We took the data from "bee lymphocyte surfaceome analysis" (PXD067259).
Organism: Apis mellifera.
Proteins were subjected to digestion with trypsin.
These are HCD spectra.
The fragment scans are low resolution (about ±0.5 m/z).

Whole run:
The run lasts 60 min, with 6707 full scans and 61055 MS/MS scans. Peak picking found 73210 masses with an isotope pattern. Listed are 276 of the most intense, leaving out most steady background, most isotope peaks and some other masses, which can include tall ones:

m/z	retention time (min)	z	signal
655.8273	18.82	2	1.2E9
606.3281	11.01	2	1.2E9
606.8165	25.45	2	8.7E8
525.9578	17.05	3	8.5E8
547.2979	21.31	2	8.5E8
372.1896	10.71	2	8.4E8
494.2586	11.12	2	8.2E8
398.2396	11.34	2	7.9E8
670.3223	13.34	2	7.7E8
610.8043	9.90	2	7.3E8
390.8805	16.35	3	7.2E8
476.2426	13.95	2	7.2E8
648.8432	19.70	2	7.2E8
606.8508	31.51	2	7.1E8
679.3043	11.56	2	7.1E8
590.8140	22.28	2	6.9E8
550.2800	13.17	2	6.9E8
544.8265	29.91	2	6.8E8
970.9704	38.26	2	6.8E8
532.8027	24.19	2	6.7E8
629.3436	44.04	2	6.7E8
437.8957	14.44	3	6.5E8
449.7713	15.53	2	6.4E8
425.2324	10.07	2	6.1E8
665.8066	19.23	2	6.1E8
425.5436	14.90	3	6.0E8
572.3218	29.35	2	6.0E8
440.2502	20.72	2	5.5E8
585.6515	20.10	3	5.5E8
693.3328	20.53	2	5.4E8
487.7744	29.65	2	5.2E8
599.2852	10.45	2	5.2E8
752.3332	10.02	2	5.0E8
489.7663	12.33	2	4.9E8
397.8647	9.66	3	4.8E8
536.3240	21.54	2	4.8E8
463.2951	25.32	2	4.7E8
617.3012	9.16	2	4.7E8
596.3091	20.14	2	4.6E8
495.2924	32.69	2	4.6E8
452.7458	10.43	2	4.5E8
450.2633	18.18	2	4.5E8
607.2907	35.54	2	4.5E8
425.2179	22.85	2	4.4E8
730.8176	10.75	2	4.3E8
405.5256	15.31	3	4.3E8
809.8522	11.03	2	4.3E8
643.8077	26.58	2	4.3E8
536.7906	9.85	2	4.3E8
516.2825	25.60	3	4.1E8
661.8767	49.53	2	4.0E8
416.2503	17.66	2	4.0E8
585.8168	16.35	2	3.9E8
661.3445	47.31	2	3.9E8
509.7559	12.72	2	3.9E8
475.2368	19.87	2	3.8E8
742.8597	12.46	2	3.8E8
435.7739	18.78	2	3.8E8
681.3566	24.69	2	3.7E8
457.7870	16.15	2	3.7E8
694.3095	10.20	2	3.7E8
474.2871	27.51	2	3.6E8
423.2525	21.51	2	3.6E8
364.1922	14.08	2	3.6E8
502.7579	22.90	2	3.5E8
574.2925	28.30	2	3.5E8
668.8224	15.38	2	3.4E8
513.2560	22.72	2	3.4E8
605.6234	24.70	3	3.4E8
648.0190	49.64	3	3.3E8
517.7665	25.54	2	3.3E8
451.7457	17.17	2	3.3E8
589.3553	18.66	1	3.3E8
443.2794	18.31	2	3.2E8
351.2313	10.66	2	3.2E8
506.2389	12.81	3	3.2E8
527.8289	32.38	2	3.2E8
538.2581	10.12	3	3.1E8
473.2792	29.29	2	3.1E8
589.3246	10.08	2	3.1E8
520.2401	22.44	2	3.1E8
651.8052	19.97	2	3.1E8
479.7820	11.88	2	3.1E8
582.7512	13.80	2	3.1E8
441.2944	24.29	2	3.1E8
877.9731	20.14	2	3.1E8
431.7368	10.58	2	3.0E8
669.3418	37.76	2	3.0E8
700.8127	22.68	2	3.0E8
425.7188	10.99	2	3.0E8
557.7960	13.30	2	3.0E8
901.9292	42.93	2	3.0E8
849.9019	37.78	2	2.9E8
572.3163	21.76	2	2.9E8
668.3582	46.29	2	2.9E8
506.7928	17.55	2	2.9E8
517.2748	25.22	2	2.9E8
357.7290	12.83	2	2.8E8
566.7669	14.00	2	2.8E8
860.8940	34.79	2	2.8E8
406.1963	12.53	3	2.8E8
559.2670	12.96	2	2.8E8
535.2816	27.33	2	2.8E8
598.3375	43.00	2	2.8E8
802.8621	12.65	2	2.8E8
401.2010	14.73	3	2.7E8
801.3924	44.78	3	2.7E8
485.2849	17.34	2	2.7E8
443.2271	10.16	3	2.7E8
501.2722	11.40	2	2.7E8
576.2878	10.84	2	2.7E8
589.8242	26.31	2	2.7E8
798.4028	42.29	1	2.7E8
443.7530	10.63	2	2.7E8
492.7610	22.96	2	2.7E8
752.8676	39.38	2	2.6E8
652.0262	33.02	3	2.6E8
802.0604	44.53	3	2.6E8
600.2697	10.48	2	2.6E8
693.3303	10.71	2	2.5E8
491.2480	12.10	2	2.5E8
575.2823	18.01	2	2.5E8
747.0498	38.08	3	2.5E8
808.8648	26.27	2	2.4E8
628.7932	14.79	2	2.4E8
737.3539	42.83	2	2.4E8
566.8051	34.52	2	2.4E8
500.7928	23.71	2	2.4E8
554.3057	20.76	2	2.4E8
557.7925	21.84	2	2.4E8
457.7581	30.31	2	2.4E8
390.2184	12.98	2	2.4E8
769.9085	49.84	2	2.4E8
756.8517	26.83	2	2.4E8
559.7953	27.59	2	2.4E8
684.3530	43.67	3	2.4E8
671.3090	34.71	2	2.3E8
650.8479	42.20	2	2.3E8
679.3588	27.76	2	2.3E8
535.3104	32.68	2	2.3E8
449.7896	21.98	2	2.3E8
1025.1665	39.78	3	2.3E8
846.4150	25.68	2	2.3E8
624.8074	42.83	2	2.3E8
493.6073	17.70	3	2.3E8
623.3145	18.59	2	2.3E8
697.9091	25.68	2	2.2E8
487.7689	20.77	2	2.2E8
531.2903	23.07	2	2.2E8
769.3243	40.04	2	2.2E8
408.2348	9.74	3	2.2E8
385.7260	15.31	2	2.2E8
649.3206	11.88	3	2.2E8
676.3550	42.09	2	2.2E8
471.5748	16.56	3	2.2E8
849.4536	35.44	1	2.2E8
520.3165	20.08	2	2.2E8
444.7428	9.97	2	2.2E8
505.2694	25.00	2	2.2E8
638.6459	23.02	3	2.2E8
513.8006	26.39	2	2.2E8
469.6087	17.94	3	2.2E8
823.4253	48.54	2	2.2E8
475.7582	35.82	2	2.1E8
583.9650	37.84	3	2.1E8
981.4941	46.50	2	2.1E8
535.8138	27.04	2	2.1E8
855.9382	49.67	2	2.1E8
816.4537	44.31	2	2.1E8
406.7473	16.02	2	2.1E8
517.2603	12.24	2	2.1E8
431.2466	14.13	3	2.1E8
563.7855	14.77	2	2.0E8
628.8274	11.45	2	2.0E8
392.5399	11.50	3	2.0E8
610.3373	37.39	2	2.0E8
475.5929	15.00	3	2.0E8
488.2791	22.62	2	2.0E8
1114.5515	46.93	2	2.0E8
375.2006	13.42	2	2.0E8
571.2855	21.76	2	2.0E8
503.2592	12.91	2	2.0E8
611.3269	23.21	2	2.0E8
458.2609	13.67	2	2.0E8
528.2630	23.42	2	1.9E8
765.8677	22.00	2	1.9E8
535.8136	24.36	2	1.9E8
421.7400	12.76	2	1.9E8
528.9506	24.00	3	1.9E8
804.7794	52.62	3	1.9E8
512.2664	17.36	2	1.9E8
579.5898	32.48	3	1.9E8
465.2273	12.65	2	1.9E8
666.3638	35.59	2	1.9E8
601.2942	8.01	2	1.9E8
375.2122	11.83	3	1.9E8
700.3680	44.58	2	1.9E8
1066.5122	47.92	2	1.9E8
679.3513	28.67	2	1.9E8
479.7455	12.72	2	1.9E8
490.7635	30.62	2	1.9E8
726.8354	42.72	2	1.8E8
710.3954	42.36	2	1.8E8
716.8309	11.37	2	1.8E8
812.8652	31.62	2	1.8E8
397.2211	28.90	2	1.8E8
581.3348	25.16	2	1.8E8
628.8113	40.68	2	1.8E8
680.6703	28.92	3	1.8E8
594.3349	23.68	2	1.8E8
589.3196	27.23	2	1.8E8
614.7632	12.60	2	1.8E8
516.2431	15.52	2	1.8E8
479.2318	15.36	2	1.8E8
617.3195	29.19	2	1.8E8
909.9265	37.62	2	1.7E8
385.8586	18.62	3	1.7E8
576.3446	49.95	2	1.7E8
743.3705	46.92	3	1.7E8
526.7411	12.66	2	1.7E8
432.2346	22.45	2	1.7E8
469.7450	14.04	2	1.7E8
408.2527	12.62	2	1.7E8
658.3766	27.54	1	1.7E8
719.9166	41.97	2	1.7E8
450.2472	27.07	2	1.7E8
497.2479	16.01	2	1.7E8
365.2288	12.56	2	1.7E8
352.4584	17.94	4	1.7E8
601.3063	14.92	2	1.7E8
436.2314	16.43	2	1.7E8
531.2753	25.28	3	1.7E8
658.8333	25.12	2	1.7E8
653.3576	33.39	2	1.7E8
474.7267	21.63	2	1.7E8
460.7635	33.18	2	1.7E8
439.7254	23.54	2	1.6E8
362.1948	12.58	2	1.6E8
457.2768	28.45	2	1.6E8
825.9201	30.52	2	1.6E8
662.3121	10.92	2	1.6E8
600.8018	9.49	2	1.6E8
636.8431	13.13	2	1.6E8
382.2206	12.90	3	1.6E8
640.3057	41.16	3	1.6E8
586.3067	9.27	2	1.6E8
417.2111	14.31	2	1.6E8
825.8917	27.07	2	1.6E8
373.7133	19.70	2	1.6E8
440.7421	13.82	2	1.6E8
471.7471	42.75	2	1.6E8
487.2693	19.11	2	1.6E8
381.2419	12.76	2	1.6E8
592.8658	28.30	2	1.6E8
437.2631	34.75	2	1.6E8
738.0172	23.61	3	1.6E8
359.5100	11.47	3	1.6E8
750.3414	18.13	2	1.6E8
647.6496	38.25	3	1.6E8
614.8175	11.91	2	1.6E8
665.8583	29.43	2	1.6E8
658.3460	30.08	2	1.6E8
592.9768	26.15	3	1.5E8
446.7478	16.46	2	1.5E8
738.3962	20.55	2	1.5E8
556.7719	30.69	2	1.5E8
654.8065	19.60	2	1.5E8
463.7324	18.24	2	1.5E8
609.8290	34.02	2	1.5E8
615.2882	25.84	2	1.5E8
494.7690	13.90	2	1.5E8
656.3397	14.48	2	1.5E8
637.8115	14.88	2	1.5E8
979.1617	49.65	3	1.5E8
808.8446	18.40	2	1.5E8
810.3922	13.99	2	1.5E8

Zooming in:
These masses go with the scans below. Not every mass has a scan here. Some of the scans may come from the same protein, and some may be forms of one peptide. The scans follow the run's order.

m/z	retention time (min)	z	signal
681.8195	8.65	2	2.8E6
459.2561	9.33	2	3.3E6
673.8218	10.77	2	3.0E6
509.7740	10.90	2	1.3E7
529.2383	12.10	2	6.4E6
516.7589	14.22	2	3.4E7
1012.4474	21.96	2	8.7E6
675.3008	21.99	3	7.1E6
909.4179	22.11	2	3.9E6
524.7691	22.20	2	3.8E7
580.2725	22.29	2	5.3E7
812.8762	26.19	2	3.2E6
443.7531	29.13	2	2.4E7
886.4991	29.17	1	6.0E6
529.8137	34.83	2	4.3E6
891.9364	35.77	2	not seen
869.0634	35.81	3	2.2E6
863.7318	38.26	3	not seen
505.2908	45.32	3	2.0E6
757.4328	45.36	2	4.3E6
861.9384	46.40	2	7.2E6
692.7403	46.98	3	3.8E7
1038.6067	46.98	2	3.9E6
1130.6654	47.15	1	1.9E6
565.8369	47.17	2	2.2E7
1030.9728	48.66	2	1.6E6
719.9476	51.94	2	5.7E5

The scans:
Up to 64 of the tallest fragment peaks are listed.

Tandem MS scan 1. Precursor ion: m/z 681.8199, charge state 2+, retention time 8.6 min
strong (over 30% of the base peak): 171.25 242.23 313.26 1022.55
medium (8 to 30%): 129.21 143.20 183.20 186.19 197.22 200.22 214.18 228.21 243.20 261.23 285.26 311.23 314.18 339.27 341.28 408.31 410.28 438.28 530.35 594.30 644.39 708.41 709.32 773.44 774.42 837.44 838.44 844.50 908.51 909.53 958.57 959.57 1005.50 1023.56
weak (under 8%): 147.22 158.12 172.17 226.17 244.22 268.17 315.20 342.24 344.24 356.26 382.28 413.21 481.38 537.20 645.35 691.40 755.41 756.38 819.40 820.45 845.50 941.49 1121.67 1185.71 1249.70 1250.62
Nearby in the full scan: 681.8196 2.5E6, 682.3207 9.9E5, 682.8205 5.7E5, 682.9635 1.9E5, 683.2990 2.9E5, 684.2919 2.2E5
Fragment matches: 129.21 [y1-H2O+], 143.20 [a2+], 147.22 [y1+], 171.25 [b2+], 214.18 [a3+], 242.23 [b3+], 261.23 [y2+], 313.26 [a4+], 341.28 [b4+], 408.31 [y3+], 410.28 [y7-H2O++], 438.28 [b5-NH3+], 537.20 [y4+], 594.30 [y5+], 691.40 [y6-NH3+], 708.41 [y6+], 709.32 [y6+ isotope], 819.40 [y7-H2O+], 837.44 [y7+], 838.44 [y7+ isotope], 908.51 [y8+], 909.53 [y8+ isotope], 1005.50 [y9-NH3+], 1022.55 [y9+], 1023.56 [y9+ isotope], 1121.67 [y10+], 1249.70 [y12+], 1250.62 [y12+ isotope]
First choice: IGAVNAENGEM(ox)NK
Posterior probability: 99%
Lower-ranked matches: none in contention
Protein: Aconitate hydratase, mitochondrial (408446, A0A7M7R2P2)

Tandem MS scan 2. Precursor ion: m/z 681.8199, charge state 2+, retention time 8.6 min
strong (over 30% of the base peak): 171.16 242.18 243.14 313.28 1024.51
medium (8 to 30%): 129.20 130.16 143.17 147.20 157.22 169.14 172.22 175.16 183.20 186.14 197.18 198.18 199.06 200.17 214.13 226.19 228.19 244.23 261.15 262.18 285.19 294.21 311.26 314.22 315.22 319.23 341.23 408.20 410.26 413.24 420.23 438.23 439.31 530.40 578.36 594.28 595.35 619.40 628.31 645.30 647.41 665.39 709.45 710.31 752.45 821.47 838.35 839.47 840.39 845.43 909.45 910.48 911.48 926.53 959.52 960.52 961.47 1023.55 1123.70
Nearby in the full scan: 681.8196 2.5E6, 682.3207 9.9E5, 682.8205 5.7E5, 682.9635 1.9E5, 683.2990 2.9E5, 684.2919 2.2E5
Same precursor as scan 1 and at about the same time. The peaks in common include scan 1's b2+, b3+, b4+, y1+, y2+, y3+ and y5+.
Fragment matches: 129.20 [y1-H2O+], 143.17 [a2+], 147.20 [y1+], 171.16 [b2+], 214.13 [a3+], 242.18 [b3+], 261.15 [y2+], 313.28 [a4+], 341.23 [b4+], 408.20 [y3+], 438.23 [b5-NH3+], 594.28 [y5+], 752.45 [b8-NH3+]
First choice: IGAVNAENGEM(ox)NK
Posterior probability: 99%
Lower-ranked matches: none in contention
Protein: Aconitate hydratase, mitochondrial (408446, A0A7M7R2P2)

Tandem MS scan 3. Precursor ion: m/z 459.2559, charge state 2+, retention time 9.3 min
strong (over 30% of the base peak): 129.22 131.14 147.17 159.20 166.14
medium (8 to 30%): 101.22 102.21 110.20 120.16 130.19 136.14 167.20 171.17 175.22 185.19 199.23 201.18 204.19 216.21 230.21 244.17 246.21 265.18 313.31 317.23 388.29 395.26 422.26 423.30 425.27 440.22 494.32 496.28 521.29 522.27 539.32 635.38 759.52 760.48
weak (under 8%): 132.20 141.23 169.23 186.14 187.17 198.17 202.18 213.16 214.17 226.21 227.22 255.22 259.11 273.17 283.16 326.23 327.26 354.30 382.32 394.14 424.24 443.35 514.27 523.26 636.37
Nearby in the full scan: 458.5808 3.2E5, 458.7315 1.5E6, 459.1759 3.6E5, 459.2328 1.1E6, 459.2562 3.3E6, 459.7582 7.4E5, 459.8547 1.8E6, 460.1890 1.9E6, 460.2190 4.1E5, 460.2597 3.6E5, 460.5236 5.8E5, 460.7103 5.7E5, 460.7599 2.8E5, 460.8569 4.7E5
Fragment matches: 129.22 [y1-H2O+], 131.14 [a2+], 141.23 [b2-H2O+], 147.17 [y1+], 159.20 [b2+], 198.17 [b3-H2O+], 216.21 [b3+], 230.21 [y5++], 246.21 [y2+], 255.22 [b4-H2O+], 273.17 [b4+], 317.23 [y3+], 388.29 [y4+], 759.52 [y9+], 760.48 [y9+ isotope]
First choice: SAGGSVAAAVK
Posterior probability: 99%
Lower-ranked matches: none in contention
Protein: Histone deacetylase (411503, A0A7M7R7X7)

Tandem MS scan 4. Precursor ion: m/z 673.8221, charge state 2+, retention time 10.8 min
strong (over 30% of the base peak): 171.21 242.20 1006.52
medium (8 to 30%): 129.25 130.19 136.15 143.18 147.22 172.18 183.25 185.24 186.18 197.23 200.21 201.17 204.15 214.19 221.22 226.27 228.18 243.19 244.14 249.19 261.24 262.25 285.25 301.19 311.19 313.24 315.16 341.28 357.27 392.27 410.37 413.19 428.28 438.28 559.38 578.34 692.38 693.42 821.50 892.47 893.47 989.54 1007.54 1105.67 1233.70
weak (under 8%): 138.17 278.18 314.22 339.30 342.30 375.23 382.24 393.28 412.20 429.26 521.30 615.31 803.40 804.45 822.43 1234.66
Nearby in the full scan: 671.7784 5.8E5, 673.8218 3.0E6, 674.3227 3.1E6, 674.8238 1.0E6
Compared with scan 1, this peptide measures about 16.00 Da lighter. Shared peaks include that scan's b2+, b3+, b4+, y1+ and y2+. Moved by the same mass: that scan's y3+ to 392.27, y4+ to 521.30, y5+ to 578.34, y6+ to 692.38, y7+ to 821.50.
Fragment matches: 129.25 [y1-H2O+], 143.18 [a2+], 147.22 [y1+], 171.21 [b2+], 214.19 [a3+], 242.20 [b3+], 244.14 [y2-NH3+], 261.24 [y2+], 313.24 [a4+], 341.28 [b4+], 375.23 [y3-NH3+], 392.27 [y3+], 393.28 [y3+ isotope], 438.28 [b5-NH3+], 521.30 [y4+], 578.34 [y5+], 692.38 [y6+], 693.42 [y6+ isotope], 803.40 [y7-H2O+], 821.50 [y7+], 822.43 [y7+ isotope], 892.47 [y8+], 893.47 [y8+ isotope], 1006.52 [y9+], 1007.54 [y9+ isotope], 1105.67 [y10+], 1233.70 [y12+], 1234.66 [y12+ isotope]
First choice: IGAVNAENGEMNK
Posterior probability: 99%
Lower-ranked matches: none in contention
Protein: Aconitate hydratase, mitochondrial (408446, A0A7M7R2P2)

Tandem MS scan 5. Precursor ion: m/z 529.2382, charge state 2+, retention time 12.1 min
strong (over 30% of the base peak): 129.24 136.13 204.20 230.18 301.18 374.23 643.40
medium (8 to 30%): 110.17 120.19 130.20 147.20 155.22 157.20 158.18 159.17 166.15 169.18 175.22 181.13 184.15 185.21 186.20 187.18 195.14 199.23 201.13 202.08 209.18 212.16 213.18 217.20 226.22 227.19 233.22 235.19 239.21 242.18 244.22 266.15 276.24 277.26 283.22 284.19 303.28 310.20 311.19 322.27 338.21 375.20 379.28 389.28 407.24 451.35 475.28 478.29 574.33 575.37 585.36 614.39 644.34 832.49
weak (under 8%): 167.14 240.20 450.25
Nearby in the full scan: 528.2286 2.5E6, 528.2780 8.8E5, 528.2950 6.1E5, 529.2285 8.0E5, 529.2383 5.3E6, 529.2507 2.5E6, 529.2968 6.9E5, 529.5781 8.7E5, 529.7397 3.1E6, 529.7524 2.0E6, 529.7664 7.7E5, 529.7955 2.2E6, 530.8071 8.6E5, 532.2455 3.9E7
Fragment matches: 110.17 [immonium H], 120.19 [immonium F], 166.15 [y1+], 202.08 [a2+], 212.16 [b2-H2O+], 213.18 [b2-NH3+], 230.18 [b2+], 283.22 [b3-H2O+], 284.19 [b3-NH3+], 301.18 [b3+], 322.27 [y6++], 374.23 [y3+], 375.20 [y3+ isotope], 379.28 [y7++], 475.28 [y4+], 643.40 [y6+], 644.34 [y6+ isotope]
First choice: NDANPATHAF
Posterior probability: 99%
Lower-ranked matches: none in contention
Protein: Aconitate hydratase, mitochondrial (408446, A0A7M7R2P2)

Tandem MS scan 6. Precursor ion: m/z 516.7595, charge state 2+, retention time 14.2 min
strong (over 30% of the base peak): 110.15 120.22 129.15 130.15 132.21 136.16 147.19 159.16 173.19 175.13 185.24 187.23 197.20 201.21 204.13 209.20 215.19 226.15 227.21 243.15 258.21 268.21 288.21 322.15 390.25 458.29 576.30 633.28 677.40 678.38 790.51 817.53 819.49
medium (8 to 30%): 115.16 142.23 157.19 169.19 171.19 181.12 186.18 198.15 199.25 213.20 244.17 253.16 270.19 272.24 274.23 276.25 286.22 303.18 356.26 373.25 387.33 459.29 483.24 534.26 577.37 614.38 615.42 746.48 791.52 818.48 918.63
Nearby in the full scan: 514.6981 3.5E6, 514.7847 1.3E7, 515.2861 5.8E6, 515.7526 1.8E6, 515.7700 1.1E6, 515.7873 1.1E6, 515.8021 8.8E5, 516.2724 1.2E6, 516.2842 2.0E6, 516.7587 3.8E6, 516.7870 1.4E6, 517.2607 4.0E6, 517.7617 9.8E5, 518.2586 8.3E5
Fragment matches: 129.15 [y1-H2O+], 147.19 [y1+], 159.16 [immonium W], 204.13 [y2+], 215.19 [a2+], 226.15 [b2-NH3+], 243.15 [b2+], 356.26 [b3+], 373.25 [y3-NH3+], 390.25 [y3+], 576.30 [y5+], 577.37 [y5+ isotope], 677.40 [y6+], 678.38 [y6+ isotope], 790.51 [y7+], 791.52 [y7+ isotope], 918.63 [y8+]
First choice: NQLTGEWGK
Posterior probability: 99%
Lower-ranked matches: none in contention
Protein: Aconitate hydratase, mitochondrial (408446, A0A7M7R2P2)

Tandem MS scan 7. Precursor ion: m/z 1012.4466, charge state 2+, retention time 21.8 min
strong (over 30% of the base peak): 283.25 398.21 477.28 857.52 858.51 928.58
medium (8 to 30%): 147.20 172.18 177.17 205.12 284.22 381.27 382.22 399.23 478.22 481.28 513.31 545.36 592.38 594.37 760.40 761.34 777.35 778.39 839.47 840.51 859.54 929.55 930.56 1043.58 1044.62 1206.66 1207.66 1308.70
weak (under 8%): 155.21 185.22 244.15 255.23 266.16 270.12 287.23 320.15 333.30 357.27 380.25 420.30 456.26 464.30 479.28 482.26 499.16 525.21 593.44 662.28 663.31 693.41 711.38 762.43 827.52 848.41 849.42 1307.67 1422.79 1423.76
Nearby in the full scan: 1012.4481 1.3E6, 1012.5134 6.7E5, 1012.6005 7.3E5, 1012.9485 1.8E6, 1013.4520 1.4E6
Fragment matches: 147.20 [y1+], 177.17 [a2+], 205.12 [b2+], 320.15 [b3+], 333.30 [y3+], 420.30 [y4+], 456.26 [b5-H2O+], 477.28 [y5+], 478.22 [y5+ isotope], 513.31 [y11-H2O++], 592.38 [y6+], 593.44 [y6+ isotope], 663.31 [y7+], 760.40 [y8+], 839.47 [y9-H2O+], 857.52 [y9+], 928.58 [y10+], 929.55 [y10+ isotope], 1043.58 [y11+], 1206.66 [y12+], 1307.67 [y13+], 1422.79 [y14+]
First choice: GFDPGQDTYDAPPADGSSVK
Posterior probability: 99%
Lower-ranked matches: none in contention
Protein: Aconitate hydratase, mitochondrial (408446, A0A7M7R2P2)

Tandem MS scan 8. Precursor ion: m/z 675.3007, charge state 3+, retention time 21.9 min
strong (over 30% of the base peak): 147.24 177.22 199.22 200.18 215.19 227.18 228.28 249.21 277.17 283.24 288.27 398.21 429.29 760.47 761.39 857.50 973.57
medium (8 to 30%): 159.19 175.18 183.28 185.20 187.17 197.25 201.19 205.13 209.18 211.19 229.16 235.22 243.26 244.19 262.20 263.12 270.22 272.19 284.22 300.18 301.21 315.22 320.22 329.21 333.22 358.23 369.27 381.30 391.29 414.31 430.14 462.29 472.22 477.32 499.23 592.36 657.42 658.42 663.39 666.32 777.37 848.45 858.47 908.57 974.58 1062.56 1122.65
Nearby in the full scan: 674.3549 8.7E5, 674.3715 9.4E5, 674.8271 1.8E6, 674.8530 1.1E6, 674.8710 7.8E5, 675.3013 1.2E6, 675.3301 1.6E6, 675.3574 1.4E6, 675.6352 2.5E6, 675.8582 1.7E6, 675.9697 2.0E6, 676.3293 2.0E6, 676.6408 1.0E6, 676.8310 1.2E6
Same neutral mass as scan 7, in a different charge state and at about the same time. Shared peaks include that scan's b3+, y1+, y3+, y5+, y6+, y7+, y8+ and y9+.
Fragment matches: 147.24 [y1+], 177.22 [a2+], 187.17 [b2-H2O+], 205.13 [b2+], 228.28 [y2-H2O+], 315.22 [y3-H2O+], 320.22 [b3+], 333.22 [y3+], 429.29 [y9++], 477.32 [y5+], 592.36 [y6+], 663.39 [y7+], 760.47 [y8+], 761.39 [y8+ isotope], 857.50 [y9+], 858.47 [y9+ isotope]
First choice: GFDPGQDTYDAPPADGSSVK
Posterior probability: 90%
Lower-ranked matches: none in contention
Protein: Aconitate hydratase, mitochondrial (408446, A0A7M7R2P2)

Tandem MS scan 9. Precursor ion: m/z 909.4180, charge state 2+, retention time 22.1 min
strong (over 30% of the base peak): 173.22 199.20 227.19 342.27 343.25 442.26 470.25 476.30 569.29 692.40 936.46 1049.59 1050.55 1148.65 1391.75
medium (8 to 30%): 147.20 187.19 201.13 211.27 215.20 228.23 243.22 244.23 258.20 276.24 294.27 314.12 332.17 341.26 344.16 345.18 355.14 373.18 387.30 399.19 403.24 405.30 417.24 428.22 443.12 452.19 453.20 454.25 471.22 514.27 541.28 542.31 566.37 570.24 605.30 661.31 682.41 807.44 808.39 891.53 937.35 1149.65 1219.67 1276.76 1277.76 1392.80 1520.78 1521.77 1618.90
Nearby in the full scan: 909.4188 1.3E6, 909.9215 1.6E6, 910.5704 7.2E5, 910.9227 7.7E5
Fragment matches: 147.20 [y1+], 173.22 [a2+], 201.13 [b2+], 258.20 [y2-H2O+], 276.24 [y2+], 387.30 [y3-H2O+], 405.30 [y3+], 476.30 [y4+], 514.27 [a5+], 542.31 [b5+], 605.30 [y5+], 692.40 [y6+], 807.44 [y7+], 808.39 [y7+ isotope], 936.46 [y8+], 937.35 [y8+ isotope], 1049.59 [y9+], 1050.55 [y9+ isotope], 1148.65 [y10+], 1149.65 [y10+ isotope], 1219.67 [y11+], 1276.76 [y12+], 1277.76 [y12+ isotope], 1391.75 [y13+], 1392.80 [y13+ isotope], 1520.78 [y14+], 1521.77 [y14+ isotope]
First choice: SIPEDGAVIEDSEAEEK
Posterior probability: 99%
Lower-ranked matches: none in contention
Protein: Histone deacetylase (411503, A0A7M7R7X7)

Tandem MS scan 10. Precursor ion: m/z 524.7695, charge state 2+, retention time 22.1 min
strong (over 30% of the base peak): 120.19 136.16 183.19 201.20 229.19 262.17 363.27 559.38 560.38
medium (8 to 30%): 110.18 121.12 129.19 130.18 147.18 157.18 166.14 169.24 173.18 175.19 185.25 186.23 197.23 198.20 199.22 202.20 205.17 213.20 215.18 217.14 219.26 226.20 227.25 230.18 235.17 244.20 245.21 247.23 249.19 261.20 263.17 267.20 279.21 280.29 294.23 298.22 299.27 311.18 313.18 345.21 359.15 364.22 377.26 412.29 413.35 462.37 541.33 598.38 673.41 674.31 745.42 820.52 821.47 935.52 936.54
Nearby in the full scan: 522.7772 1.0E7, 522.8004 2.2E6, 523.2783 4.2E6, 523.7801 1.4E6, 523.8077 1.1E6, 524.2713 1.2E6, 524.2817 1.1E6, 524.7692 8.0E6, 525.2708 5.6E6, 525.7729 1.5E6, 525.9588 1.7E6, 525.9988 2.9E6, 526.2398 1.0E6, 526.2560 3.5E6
Fragment matches: 120.19 [immonium F], 129.19 [y1-H2O+], 147.18 [y1+], 201.20 [a2+], 229.19 [b2+], 244.20 [y2-H2O+], 245.21 [y2-NH3+], 262.17 [y2+], 345.21 [y3-H2O+], 363.27 [y3+], 364.22 [y3+ isotope], 462.37 [y4+], 541.33 [y5-H2O+], 559.38 [y5+], 560.38 [y5+ isotope], 673.41 [y6+], 674.31 [y6+ isotope], 820.52 [y7+], 821.47 [y7+ isotope], 935.52 [y8+], 936.54 [y8+ isotope]
First choice: LDFNPVTDK
Posterior probability: 99%
Lower-ranked matches: none in contention
Protein: Aconitate hydratase, mitochondrial (408446, A0A7M7R2P2)

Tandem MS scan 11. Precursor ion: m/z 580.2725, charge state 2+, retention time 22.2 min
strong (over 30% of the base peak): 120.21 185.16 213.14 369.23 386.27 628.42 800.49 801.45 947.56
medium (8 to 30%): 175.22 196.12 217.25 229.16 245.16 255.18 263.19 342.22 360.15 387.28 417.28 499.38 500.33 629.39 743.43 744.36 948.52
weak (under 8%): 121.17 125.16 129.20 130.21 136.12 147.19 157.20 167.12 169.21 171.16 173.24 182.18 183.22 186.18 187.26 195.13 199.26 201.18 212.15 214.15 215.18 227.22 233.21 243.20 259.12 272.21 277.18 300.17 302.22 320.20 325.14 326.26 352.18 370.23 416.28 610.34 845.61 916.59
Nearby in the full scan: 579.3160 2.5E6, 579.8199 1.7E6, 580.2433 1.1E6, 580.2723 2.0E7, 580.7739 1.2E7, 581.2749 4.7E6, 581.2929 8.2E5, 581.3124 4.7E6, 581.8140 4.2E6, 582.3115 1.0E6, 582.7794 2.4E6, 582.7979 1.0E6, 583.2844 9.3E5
Fragment matches: 120.21 [immonium F], 157.20 [y1-H2O+], 175.22 [y1+], 185.16 [a2+], 195.13 [b2-H2O+], 196.12 [b2-NH3+], 213.14 [b2+], 272.21 [y2-NH3+], 342.22 [b3-H2O+], 360.15 [b3+], 369.23 [y3-NH3+], 370.23 [y3-NH3+ isotope], 386.27 [y3+], 387.28 [y3+ isotope], 417.28 [b4+], 499.38 [y4+], 500.33 [y4+ isotope], 610.34 [y5-H2O+], 628.42 [y5+], 629.39 [y5+ isotope], 743.43 [y6+], 744.36 [y6+ isotope], 800.49 [y7+], 801.45 [y7+ isotope], 947.56 [y8+], 948.52 [y8+ isotope]
First choice: DPFGDELPNR
Posterior probability: 99%
Lower-ranked matches: none in contention
Protein: Aconitate hydratase, mitochondrial (408446, A0A7M7R2P2)

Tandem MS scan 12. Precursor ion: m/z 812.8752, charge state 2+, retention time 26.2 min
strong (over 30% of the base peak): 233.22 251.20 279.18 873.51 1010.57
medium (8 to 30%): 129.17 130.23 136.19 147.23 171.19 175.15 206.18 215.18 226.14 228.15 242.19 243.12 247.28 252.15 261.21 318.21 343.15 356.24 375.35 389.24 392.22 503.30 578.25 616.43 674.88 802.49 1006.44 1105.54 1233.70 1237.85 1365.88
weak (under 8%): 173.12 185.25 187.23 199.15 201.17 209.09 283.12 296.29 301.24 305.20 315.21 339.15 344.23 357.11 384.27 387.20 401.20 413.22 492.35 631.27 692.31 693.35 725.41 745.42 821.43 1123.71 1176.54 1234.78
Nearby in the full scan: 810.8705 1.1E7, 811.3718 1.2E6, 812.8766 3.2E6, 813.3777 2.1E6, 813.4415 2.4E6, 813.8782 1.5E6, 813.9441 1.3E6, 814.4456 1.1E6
Relative to scan 4, the neutral mass is about 278.11 Da heavier. Recurring here: scan 4's y1+, y2+, y5+, y6+, y7+, y9+ and y10+.
Fragment matches: 129.17 [y1-H2O+], 147.23 [y1+], 243.12 [y2-H2O+], 251.20 [a2+], 261.21 [y2+], 279.18 [b2+], 392.22 [y3+ or b3+], 492.35 [a5+], 503.30 [y4-H2O+ or b5-NH3+], 578.25 [y5+], 692.31 [y6+], 821.43 [y7+], 1006.44 [y9+], 1105.54 [y10+], 1176.54 [y11+], 1233.70 [y12+ or b12+]
First choice: MFIGAVNAENGEMNK
Posterior probability: 99%
Lower-ranked matches: none in contention
Protein: Aconitate hydratase, mitochondrial (408446, A0A7M7R2P2)

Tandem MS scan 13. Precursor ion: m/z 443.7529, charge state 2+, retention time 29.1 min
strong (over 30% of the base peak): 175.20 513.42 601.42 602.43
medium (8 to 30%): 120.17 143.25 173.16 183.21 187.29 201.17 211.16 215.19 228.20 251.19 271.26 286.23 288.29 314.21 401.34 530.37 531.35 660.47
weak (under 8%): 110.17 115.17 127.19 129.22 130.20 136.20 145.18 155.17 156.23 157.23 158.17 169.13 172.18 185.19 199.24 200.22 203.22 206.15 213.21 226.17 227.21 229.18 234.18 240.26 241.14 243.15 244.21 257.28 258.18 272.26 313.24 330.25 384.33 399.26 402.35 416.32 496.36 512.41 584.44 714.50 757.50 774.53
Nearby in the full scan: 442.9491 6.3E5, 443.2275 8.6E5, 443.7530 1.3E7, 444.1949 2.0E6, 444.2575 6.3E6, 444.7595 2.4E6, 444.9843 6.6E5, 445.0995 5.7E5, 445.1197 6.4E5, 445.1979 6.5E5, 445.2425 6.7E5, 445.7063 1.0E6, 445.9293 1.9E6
Fragment matches: 145.18 [a2+], 155.17 [b2-H2O+], 157.23 [y1-H2O+], 158.17 [y1-NH3+], 173.16 [b2+], 175.20 [y1+], 258.18 [a3+], 271.26 [y2-NH3+], 286.23 [b3+], 288.29 [y2+], 384.33 [y3-NH3+], 401.34 [y3+], 402.35 [y3+ isotope], 512.41 [y4-H2O+], 513.42 [y4-NH3+], 530.37 [y4+], 531.35 [y4+ isotope], 584.44 [y5-NH3+], 601.42 [y5+], 602.43 [y5+ isotope], 714.50 [y6+]
First choice: DGIAEILR
Posterior probability: 98%
Lower-ranked matches: none in contention
Protein: Aconitate hydratase, mitochondrial (408446, A0A7M7R2P2)

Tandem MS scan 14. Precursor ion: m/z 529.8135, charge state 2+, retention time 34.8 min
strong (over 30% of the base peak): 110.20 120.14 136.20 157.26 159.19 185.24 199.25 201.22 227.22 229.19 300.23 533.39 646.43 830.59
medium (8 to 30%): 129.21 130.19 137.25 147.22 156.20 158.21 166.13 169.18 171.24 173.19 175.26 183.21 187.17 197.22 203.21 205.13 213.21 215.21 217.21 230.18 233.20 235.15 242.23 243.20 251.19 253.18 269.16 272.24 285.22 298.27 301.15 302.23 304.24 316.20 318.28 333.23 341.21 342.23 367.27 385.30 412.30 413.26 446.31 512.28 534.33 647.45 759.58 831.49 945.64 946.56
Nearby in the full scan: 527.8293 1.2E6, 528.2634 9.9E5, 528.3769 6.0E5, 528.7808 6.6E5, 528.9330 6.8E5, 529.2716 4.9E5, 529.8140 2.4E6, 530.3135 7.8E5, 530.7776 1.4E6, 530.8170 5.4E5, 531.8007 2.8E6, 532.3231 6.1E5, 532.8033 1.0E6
Fragment matches: 157.26 [y1-H2O+], 175.26 [y1+], 201.22 [a2+], 215.21 [y2-NH3+], 229.19 [b2+], 272.24 [a3+], 300.23 [b3+], 316.20 [y3-NH3+], 333.23 [y3+], 385.30 [a4+], 413.26 [b4+], 446.31 [y4+], 533.39 [y5+], 534.33 [y5+ isotope], 646.43 [y6+], 647.45 [y6+ isotope], 759.58 [y7+], 830.59 [y8+], 831.49 [y8+ isotope], 945.64 [y9+], 946.56 [y9+ isotope]
First choice: LDALLSITGR
Posterior probability: 99%
Lower-ranked matches: none in contention
Protein: Uncharacterized protein LOC411417 isoform X2 (LOC411417, A0A7M7GPU6)

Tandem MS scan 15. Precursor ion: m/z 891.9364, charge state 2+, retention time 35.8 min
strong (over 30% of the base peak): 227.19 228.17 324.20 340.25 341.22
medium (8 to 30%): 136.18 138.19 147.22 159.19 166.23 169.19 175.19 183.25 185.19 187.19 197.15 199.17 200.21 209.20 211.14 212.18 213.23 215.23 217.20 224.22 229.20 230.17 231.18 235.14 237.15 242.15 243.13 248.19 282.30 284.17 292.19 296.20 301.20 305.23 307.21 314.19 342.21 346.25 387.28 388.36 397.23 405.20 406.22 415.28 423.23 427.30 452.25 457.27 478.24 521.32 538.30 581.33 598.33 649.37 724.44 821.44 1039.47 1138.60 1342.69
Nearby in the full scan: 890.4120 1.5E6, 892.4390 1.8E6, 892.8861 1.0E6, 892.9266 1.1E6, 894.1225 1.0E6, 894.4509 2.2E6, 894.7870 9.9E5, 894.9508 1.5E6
Fragment matches: 213.23 [y2-H2O+], 230.17 [b2+], 231.18 [y2+], 284.17 [b3-NH3+], 301.20 [b3+], 387.28 [a4+], 397.23 [b4-H2O+], 415.28 [b4+], 457.27 [y4+], 821.44 [b8+], 1039.47 [b10+], 1138.60 [b11+]
First choice: NDANPATHAFVTSPELV
Posterior probability: 90%
Lower-ranked matches: none in contention
Protein: Aconitate hydratase, mitochondrial (408446, A0A7M7R2P2)

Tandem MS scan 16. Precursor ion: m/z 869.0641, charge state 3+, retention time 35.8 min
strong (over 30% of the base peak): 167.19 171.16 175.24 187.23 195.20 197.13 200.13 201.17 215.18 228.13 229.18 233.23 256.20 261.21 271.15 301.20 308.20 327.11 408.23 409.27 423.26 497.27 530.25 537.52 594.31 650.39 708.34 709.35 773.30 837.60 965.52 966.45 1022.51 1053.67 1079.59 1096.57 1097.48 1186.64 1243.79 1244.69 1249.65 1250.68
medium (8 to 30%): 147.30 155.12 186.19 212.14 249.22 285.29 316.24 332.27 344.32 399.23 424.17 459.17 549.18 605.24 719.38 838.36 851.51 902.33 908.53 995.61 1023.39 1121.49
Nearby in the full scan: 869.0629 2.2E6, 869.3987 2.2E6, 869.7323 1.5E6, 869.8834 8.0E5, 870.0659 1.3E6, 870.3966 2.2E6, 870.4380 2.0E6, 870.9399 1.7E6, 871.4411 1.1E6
Compared with scan 1, this peptide measures about 1242.55 Da heavier. Recurring here: that scan's y2+, y3+, y5+, y6+, y8+, y9+, y10+ and y12+.
Fragment matches: 147.30 [y1+], 167.19 [a2+], 195.20 [b2+], 212.14 [b4++], 261.21 [y2+], 308.20 [b3+], 408.23 [y3+], 423.26 [b4+], 549.18 [b10++], 594.31 [y5+], 650.39 [b6+], 708.34 [y6+], 719.38 [b7-H2O+], 851.51 [b8+], 908.53 [y8+], 965.52 [b9+], 1022.51 [y9+], 1023.39 [y9+ isotope], 1096.57 [b10+], 1097.48 [b10+ isotope], 1121.49 [y10+], 1249.65 [y12+], 1250.68 [y12+ isotope]
First choice: GHLDNISNNMFIGAVNAENGEM(ox)NK
Posterior probability: 99%
Lower-ranked matches: none in contention
Protein: Aconitate hydratase, mitochondrial (408446, A0A7M7R2P2)

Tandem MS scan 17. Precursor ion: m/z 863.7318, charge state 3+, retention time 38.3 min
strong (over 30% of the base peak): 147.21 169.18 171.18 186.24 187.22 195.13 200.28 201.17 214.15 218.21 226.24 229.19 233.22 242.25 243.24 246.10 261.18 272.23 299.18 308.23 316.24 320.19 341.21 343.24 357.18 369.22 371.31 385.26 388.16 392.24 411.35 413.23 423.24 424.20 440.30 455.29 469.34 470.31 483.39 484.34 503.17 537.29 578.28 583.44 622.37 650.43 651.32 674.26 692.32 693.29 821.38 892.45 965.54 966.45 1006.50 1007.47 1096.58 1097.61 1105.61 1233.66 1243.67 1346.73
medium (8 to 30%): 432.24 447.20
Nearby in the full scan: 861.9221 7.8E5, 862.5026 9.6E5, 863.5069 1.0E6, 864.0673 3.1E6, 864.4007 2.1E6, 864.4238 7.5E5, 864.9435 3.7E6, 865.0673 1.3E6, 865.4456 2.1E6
Relative to scan 16, this peptide measures about 16.00 Da lighter. Shared peaks include that scan's b2+, b3+, b4+, b6+, b9+, b10+, y1+ and y2+. Shifted by that mass: scan 16's y3+ to 392.24, y5+ to 578.28, y6+ to 692.32, y8+ to 892.45, y9+ to 1006.50.
Fragment matches: 147.21 [y1+], 195.13 [b2+], 243.24 [y2-H2O+], 261.18 [y2+], 308.23 [b3+], 369.22 [b7++], 392.24 [y3+], 423.24 [b4+], 483.39 [b9++], 537.29 [b5+], 578.28 [y5+], 622.37 [b11++ or a6+], 650.43 [b6+], 651.32 [b6+ isotope], 692.32 [y6+], 693.29 [y6+ isotope], 821.38 [y7+], 892.45 [y8+], 965.54 [b9+], 1006.50 [y9+], 1007.47 [y9+ isotope], 1096.58 [b10+], 1097.61 [b10+ isotope], 1105.61 [y10+], 1233.66 [y12+], 1243.67 [b11+], 1346.73 [y13+]
First choice: GHLDNISNNMFIGAVNAENGEMNK
Posterior probability: 99%
Lower-ranked matches: none in contention
Protein: Aconitate hydratase, mitochondrial (408446, A0A7M7R2P2)

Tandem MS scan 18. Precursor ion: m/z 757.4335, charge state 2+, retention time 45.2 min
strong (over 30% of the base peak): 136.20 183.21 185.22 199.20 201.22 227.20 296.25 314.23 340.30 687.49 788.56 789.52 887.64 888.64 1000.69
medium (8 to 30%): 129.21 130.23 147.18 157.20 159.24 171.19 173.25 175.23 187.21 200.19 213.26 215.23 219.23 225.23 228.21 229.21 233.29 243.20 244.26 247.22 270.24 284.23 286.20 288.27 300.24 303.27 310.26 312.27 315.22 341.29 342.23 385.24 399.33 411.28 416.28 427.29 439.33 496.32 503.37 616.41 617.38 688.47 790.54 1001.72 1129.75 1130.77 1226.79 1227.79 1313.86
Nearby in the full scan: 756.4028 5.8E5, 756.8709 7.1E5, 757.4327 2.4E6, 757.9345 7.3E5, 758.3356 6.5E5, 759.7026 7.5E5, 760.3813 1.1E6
Fragment matches: 157.20 [y1-H2O+], 173.25 [a2+], 175.23 [y1+], 183.21 [b2-H2O+], 201.22 [b2+], 215.23 [y2-NH3+], 270.24 [b3-H2O+], 286.20 [y3-NH3+], 288.27 [b3+], 303.27 [y3+], 385.24 [b4+], 399.33 [y4-NH3+], 416.28 [y4+], 496.32 [b5-H2O+], 503.37 [y5+], 616.41 [y6+], 687.49 [y7+], 688.47 [y7+ isotope], 788.56 [y8+], 789.52 [y8+ isotope], 887.64 [y9+], 888.64 [y9+ isotope], 1000.69 [y10+], 1001.72 [y10+ isotope], 1129.75 [y11+], 1130.77 [y11+ isotope], 1226.79 [y12+], 1227.79 [y12+ isotope], 1313.86 [y13+]
First choice: VTSPELVTALSLAGR
Posterior probability: 99%
Lower-ranked matches: none in contention
Protein: Aconitate hydratase, mitochondrial (408446, A0A7M7R2P2)

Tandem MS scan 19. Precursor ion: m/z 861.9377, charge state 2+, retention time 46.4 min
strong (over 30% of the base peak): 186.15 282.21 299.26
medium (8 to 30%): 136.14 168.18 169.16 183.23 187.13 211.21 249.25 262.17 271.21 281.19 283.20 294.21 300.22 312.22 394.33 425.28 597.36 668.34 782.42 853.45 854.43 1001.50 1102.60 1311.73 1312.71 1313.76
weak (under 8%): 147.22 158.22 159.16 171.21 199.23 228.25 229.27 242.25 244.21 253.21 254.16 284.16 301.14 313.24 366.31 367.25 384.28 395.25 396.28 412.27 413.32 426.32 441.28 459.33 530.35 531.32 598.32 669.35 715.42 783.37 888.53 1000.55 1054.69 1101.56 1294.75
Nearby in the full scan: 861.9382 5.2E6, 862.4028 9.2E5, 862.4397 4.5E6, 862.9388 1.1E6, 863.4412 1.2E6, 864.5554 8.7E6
Fragment matches: 136.14 [immonium Y], 147.22 [y1+], 158.22 [a2+], 168.18 [b2-H2O+], 186.15 [b2+], 244.21 [y2-H2O+], 262.17 [y2+], 271.21 [a3+], 281.19 [b3-H2O+], 282.21 [b3-NH3+], 299.26 [b3+], 384.28 [a4+], 394.33 [b4-H2O+], 412.27 [b4+], 425.28 [y3+], 597.36 [y5+], 598.32 [y5+ isotope], 668.34 [y6+], 669.35 [y6+ isotope], 782.42 [y7+], 853.45 [y8+], 1000.55 [y9+], 1101.56 [y10+], 1294.75 [y12-NH3+], 1311.73 [y12+]
First choice: QGLLPLTFANAGDYDK
Posterior probability: 99%
Lower-ranked matches: none in contention
Protein: Aconitate hydratase, mitochondrial (408446, A0A7M7R2P2)

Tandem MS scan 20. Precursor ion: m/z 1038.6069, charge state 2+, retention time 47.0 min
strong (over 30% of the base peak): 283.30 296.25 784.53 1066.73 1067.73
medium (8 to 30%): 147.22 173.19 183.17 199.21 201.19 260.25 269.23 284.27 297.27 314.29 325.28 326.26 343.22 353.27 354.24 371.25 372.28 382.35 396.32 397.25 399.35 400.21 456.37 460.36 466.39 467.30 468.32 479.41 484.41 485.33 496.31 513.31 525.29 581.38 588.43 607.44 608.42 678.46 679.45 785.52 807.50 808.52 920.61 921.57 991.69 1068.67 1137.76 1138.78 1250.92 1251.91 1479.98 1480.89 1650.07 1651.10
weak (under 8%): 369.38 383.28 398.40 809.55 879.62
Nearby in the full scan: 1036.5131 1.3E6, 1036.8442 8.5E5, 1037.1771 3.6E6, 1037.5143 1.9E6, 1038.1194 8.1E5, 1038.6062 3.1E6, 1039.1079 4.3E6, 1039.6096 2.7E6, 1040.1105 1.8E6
Fragment matches: 147.22 [y1+], 173.19 [a2+], 183.17 [b2-H2O+], 201.19 [b2+], 260.25 [y2+], 296.25 [b3-H2O+], 314.29 [b3+], 371.25 [y3-H2O+], 399.35 [a4+], 456.37 [a5+], 460.36 [y4+], 466.39 [b5-H2O+], 484.41 [b5+], 588.43 [y5+], 784.53 [y7+], 785.52 [y7+ isotope], 1066.73 [y10+], 1067.73 [y10+ isotope], 1137.76 [y11+], 1138.78 [y11+ isotope], 1250.92 [y12+], 1479.98 [y14+], 1480.89 [y14+ isotope], 1650.07 [y16+], 1651.10 [y16+ isotope]
First choice: ISLLGLNDLAPGKPVQAEIK
Posterior probability: 99%
Lower-ranked matches: none in contention
Protein: Aconitate hydratase, mitochondrial (408446, A0A7M7R2P2)

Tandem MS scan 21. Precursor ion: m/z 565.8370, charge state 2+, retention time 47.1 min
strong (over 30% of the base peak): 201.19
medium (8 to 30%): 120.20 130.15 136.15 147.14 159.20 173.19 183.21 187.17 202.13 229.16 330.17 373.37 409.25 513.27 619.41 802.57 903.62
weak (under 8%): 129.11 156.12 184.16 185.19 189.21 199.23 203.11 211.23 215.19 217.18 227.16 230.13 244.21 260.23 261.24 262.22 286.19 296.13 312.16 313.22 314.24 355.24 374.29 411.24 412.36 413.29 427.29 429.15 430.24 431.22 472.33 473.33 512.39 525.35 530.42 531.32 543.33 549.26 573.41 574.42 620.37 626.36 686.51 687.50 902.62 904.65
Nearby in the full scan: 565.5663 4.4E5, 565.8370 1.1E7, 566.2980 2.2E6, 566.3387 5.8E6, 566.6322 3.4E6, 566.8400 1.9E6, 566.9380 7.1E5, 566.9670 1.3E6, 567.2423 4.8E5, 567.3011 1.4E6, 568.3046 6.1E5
Fragment matches: 129.11 [y1-H2O+], 130.15 [y1-NH3+], 147.14 [y1+], 201.19 [a2+], 211.23 [b2-H2O+], 229.16 [b2+], 260.23 [y2+], 312.16 [b3-H2O+], 330.17 [b3+], 373.37 [y3+], 427.29 [b4-H2O+], 472.33 [y4+], 573.41 [y5+], 686.51 [y6+], 902.62 [y8+]
First choice: DLTDLTVLIK
Posterior probability: 99%
Lower-ranked matches: none in contention
Protein: Aconitate hydratase, mitochondrial (408446, A0A7M7R2P2)

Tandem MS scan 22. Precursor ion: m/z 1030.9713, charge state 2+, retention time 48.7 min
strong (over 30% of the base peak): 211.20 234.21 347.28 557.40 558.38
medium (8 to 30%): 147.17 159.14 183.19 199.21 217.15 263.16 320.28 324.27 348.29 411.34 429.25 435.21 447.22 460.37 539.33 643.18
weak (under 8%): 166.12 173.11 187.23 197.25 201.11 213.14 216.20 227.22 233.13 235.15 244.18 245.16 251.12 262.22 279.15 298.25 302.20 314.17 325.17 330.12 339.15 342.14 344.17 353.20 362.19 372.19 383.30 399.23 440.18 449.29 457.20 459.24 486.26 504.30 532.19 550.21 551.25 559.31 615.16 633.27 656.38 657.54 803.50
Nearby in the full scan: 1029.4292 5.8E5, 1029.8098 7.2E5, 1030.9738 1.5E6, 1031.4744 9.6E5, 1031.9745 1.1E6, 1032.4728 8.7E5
Fragment matches: 147.17 [y1+], 173.11 [b2+], 216.20 [y2-H2O+], 217.15 [y2-NH3+], 234.21 [y2+], 302.20 [b3-H2O+], 320.28 [b3+], 347.28 [y3+], 435.21 [b4+], 460.37 [y4+], 532.19 [b5-H2O+], 539.33 [y5-H2O+], 550.21 [b5+], 557.40 [y5+], 558.38 [y5+ isotope], 656.38 [y6+], 803.50 [y7+]
First choice: DGM(ox)DDESYESIFVPIISK
Posterior probability: 99%
Lower-ranked matches: none in contention
Protein: Histone deacetylase (411503, A0A7M7R7X7)

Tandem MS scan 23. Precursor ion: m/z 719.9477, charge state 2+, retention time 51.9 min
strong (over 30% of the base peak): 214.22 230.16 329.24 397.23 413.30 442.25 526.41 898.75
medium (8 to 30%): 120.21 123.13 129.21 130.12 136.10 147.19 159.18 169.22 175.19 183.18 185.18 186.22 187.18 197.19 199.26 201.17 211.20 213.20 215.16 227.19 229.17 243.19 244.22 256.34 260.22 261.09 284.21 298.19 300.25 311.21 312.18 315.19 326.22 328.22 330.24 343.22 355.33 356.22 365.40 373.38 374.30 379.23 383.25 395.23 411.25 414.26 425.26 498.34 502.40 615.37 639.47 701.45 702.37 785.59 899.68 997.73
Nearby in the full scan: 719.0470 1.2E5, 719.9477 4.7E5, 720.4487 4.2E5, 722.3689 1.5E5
Fragment matches: 129.21 [y1-H2O+], 147.19 [y1+], 197.19 [b2-NH3+], 214.22 [b2+], 243.19 [y2-NH3+], 260.22 [y2+], 311.21 [b3-H2O+], 312.18 [b3-NH3+], 329.24 [b3+], 355.33 [y3-H2O+], 373.38 [y3+], 425.26 [b4-NH3+], 442.25 [b4+], 502.40 [y4+], 615.37 [y5+], 785.59 [y7+], 898.75 [y8+], 899.68 [y8+ isotope], 997.73 [y9+]
First choice: VNDIVLGILELLK
Posterior probability: 99%
Lower-ranked matches: none in contention
Protein: Histone deacetylase (411503, A0A7M7R7X7)

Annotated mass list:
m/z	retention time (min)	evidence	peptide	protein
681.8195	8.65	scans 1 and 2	IGAVNAENGEM(ox)NK	Aconitate hydratase, mitochondrial (A0A7M7R2P2)
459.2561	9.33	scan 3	SAGGSVAAAVK	Histone deacetylase (A0A7M7R7X7)
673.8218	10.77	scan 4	IGAVNAENGEMNK	Aconitate hydratase, mitochondrial (A0A7M7R2P2)
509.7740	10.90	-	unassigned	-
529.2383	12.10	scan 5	NDANPATHAF	Aconitate hydratase, mitochondrial (A0A7M7R2P2)
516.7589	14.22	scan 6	NQLTGEWGK	Aconitate hydratase, mitochondrial (A0A7M7R2P2)
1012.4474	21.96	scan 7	GFDPGQDTYDAPPADGSSVK	Aconitate hydratase, mitochondrial (A0A7M7R2P2)
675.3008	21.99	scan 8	GFDPGQDTYDAPPADGSSVK	Aconitate hydratase, mitochondrial (A0A7M7R2P2)
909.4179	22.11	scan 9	SIPEDGAVIEDSEAEEK	Histone deacetylase (A0A7M7R7X7)
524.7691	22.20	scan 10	LDFNPVTDK	Aconitate hydratase, mitochondrial (A0A7M7R2P2)
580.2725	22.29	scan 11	DPFGDELPNR	Aconitate hydratase, mitochondrial (A0A7M7R2P2)
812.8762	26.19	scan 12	MFIGAVNAENGEMNK	Aconitate hydratase, mitochondrial (A0A7M7R2P2)
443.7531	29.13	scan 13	DGIAEILR	Aconitate hydratase, mitochondrial (A0A7M7R2P2)
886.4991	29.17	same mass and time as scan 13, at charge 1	DGIAEILR	Aconitate hydratase, mitochondrial (A0A7M7R2P2)
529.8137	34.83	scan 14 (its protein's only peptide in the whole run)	LDALLSITGR	Uncharacterized protein LOC411417 isoform X2 (A0A7M7GPU6) (rests on one peptide)
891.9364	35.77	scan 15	NDANPATHAFVTSPELV	Aconitate hydratase, mitochondrial (A0A7M7R2P2)
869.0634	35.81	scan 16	GHLDNISNNMFIGAVNAENGEM(ox)NK	Aconitate hydratase, mitochondrial (A0A7M7R2P2)
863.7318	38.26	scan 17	GHLDNISNNMFIGAVNAENGEMNK	Aconitate hydratase, mitochondrial (A0A7M7R2P2)
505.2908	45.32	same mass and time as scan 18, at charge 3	VTSPELVTALSLAGR	Aconitate hydratase, mitochondrial (A0A7M7R2P2)
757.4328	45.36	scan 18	VTSPELVTALSLAGR	Aconitate hydratase, mitochondrial (A0A7M7R2P2)
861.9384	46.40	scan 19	QGLLPLTFANAGDYDK	Aconitate hydratase, mitochondrial (A0A7M7R2P2)
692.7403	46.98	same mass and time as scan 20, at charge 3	ISLLGLNDLAPGKPVQAEIK	Aconitate hydratase, mitochondrial (A0A7M7R2P2)
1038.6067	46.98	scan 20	ISLLGLNDLAPGKPVQAEIK	Aconitate hydratase, mitochondrial (A0A7M7R2P2)
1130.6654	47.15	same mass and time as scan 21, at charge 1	DLTDLTVLIK	Aconitate hydratase, mitochondrial (A0A7M7R2P2)
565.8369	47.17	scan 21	DLTDLTVLIK	Aconitate hydratase, mitochondrial (A0A7M7R2P2)
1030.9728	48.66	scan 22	DGM(ox)DDESYESIFVPIISK	Histone deacetylase (A0A7M7R7X7)
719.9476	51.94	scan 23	VNDIVLGILELLK	Histone deacetylase (A0A7M7R7X7)

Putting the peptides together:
- Scans 1, 2, 4, 5, 6, 7, 8, 10, 11, 12, 13, 15, 16, 17, 18, 19, 20 and 21: 14 peptides of Aconitate hydratase, mitochondrial (408446, A0A7M7R2P2). These scans cover residues 436-443, 486-519, 532-561, 584-593, 614-637, 640-648, 708-723 and 730-749 of its 788 residues.
- Scans 3, 9, 22 and 23: 4 peptides of Histone deacetylase (411503, A0A7M7R7X7). These scans cover residues 113-123, 153-165, 230-247 and 383-399 of its 492 residues.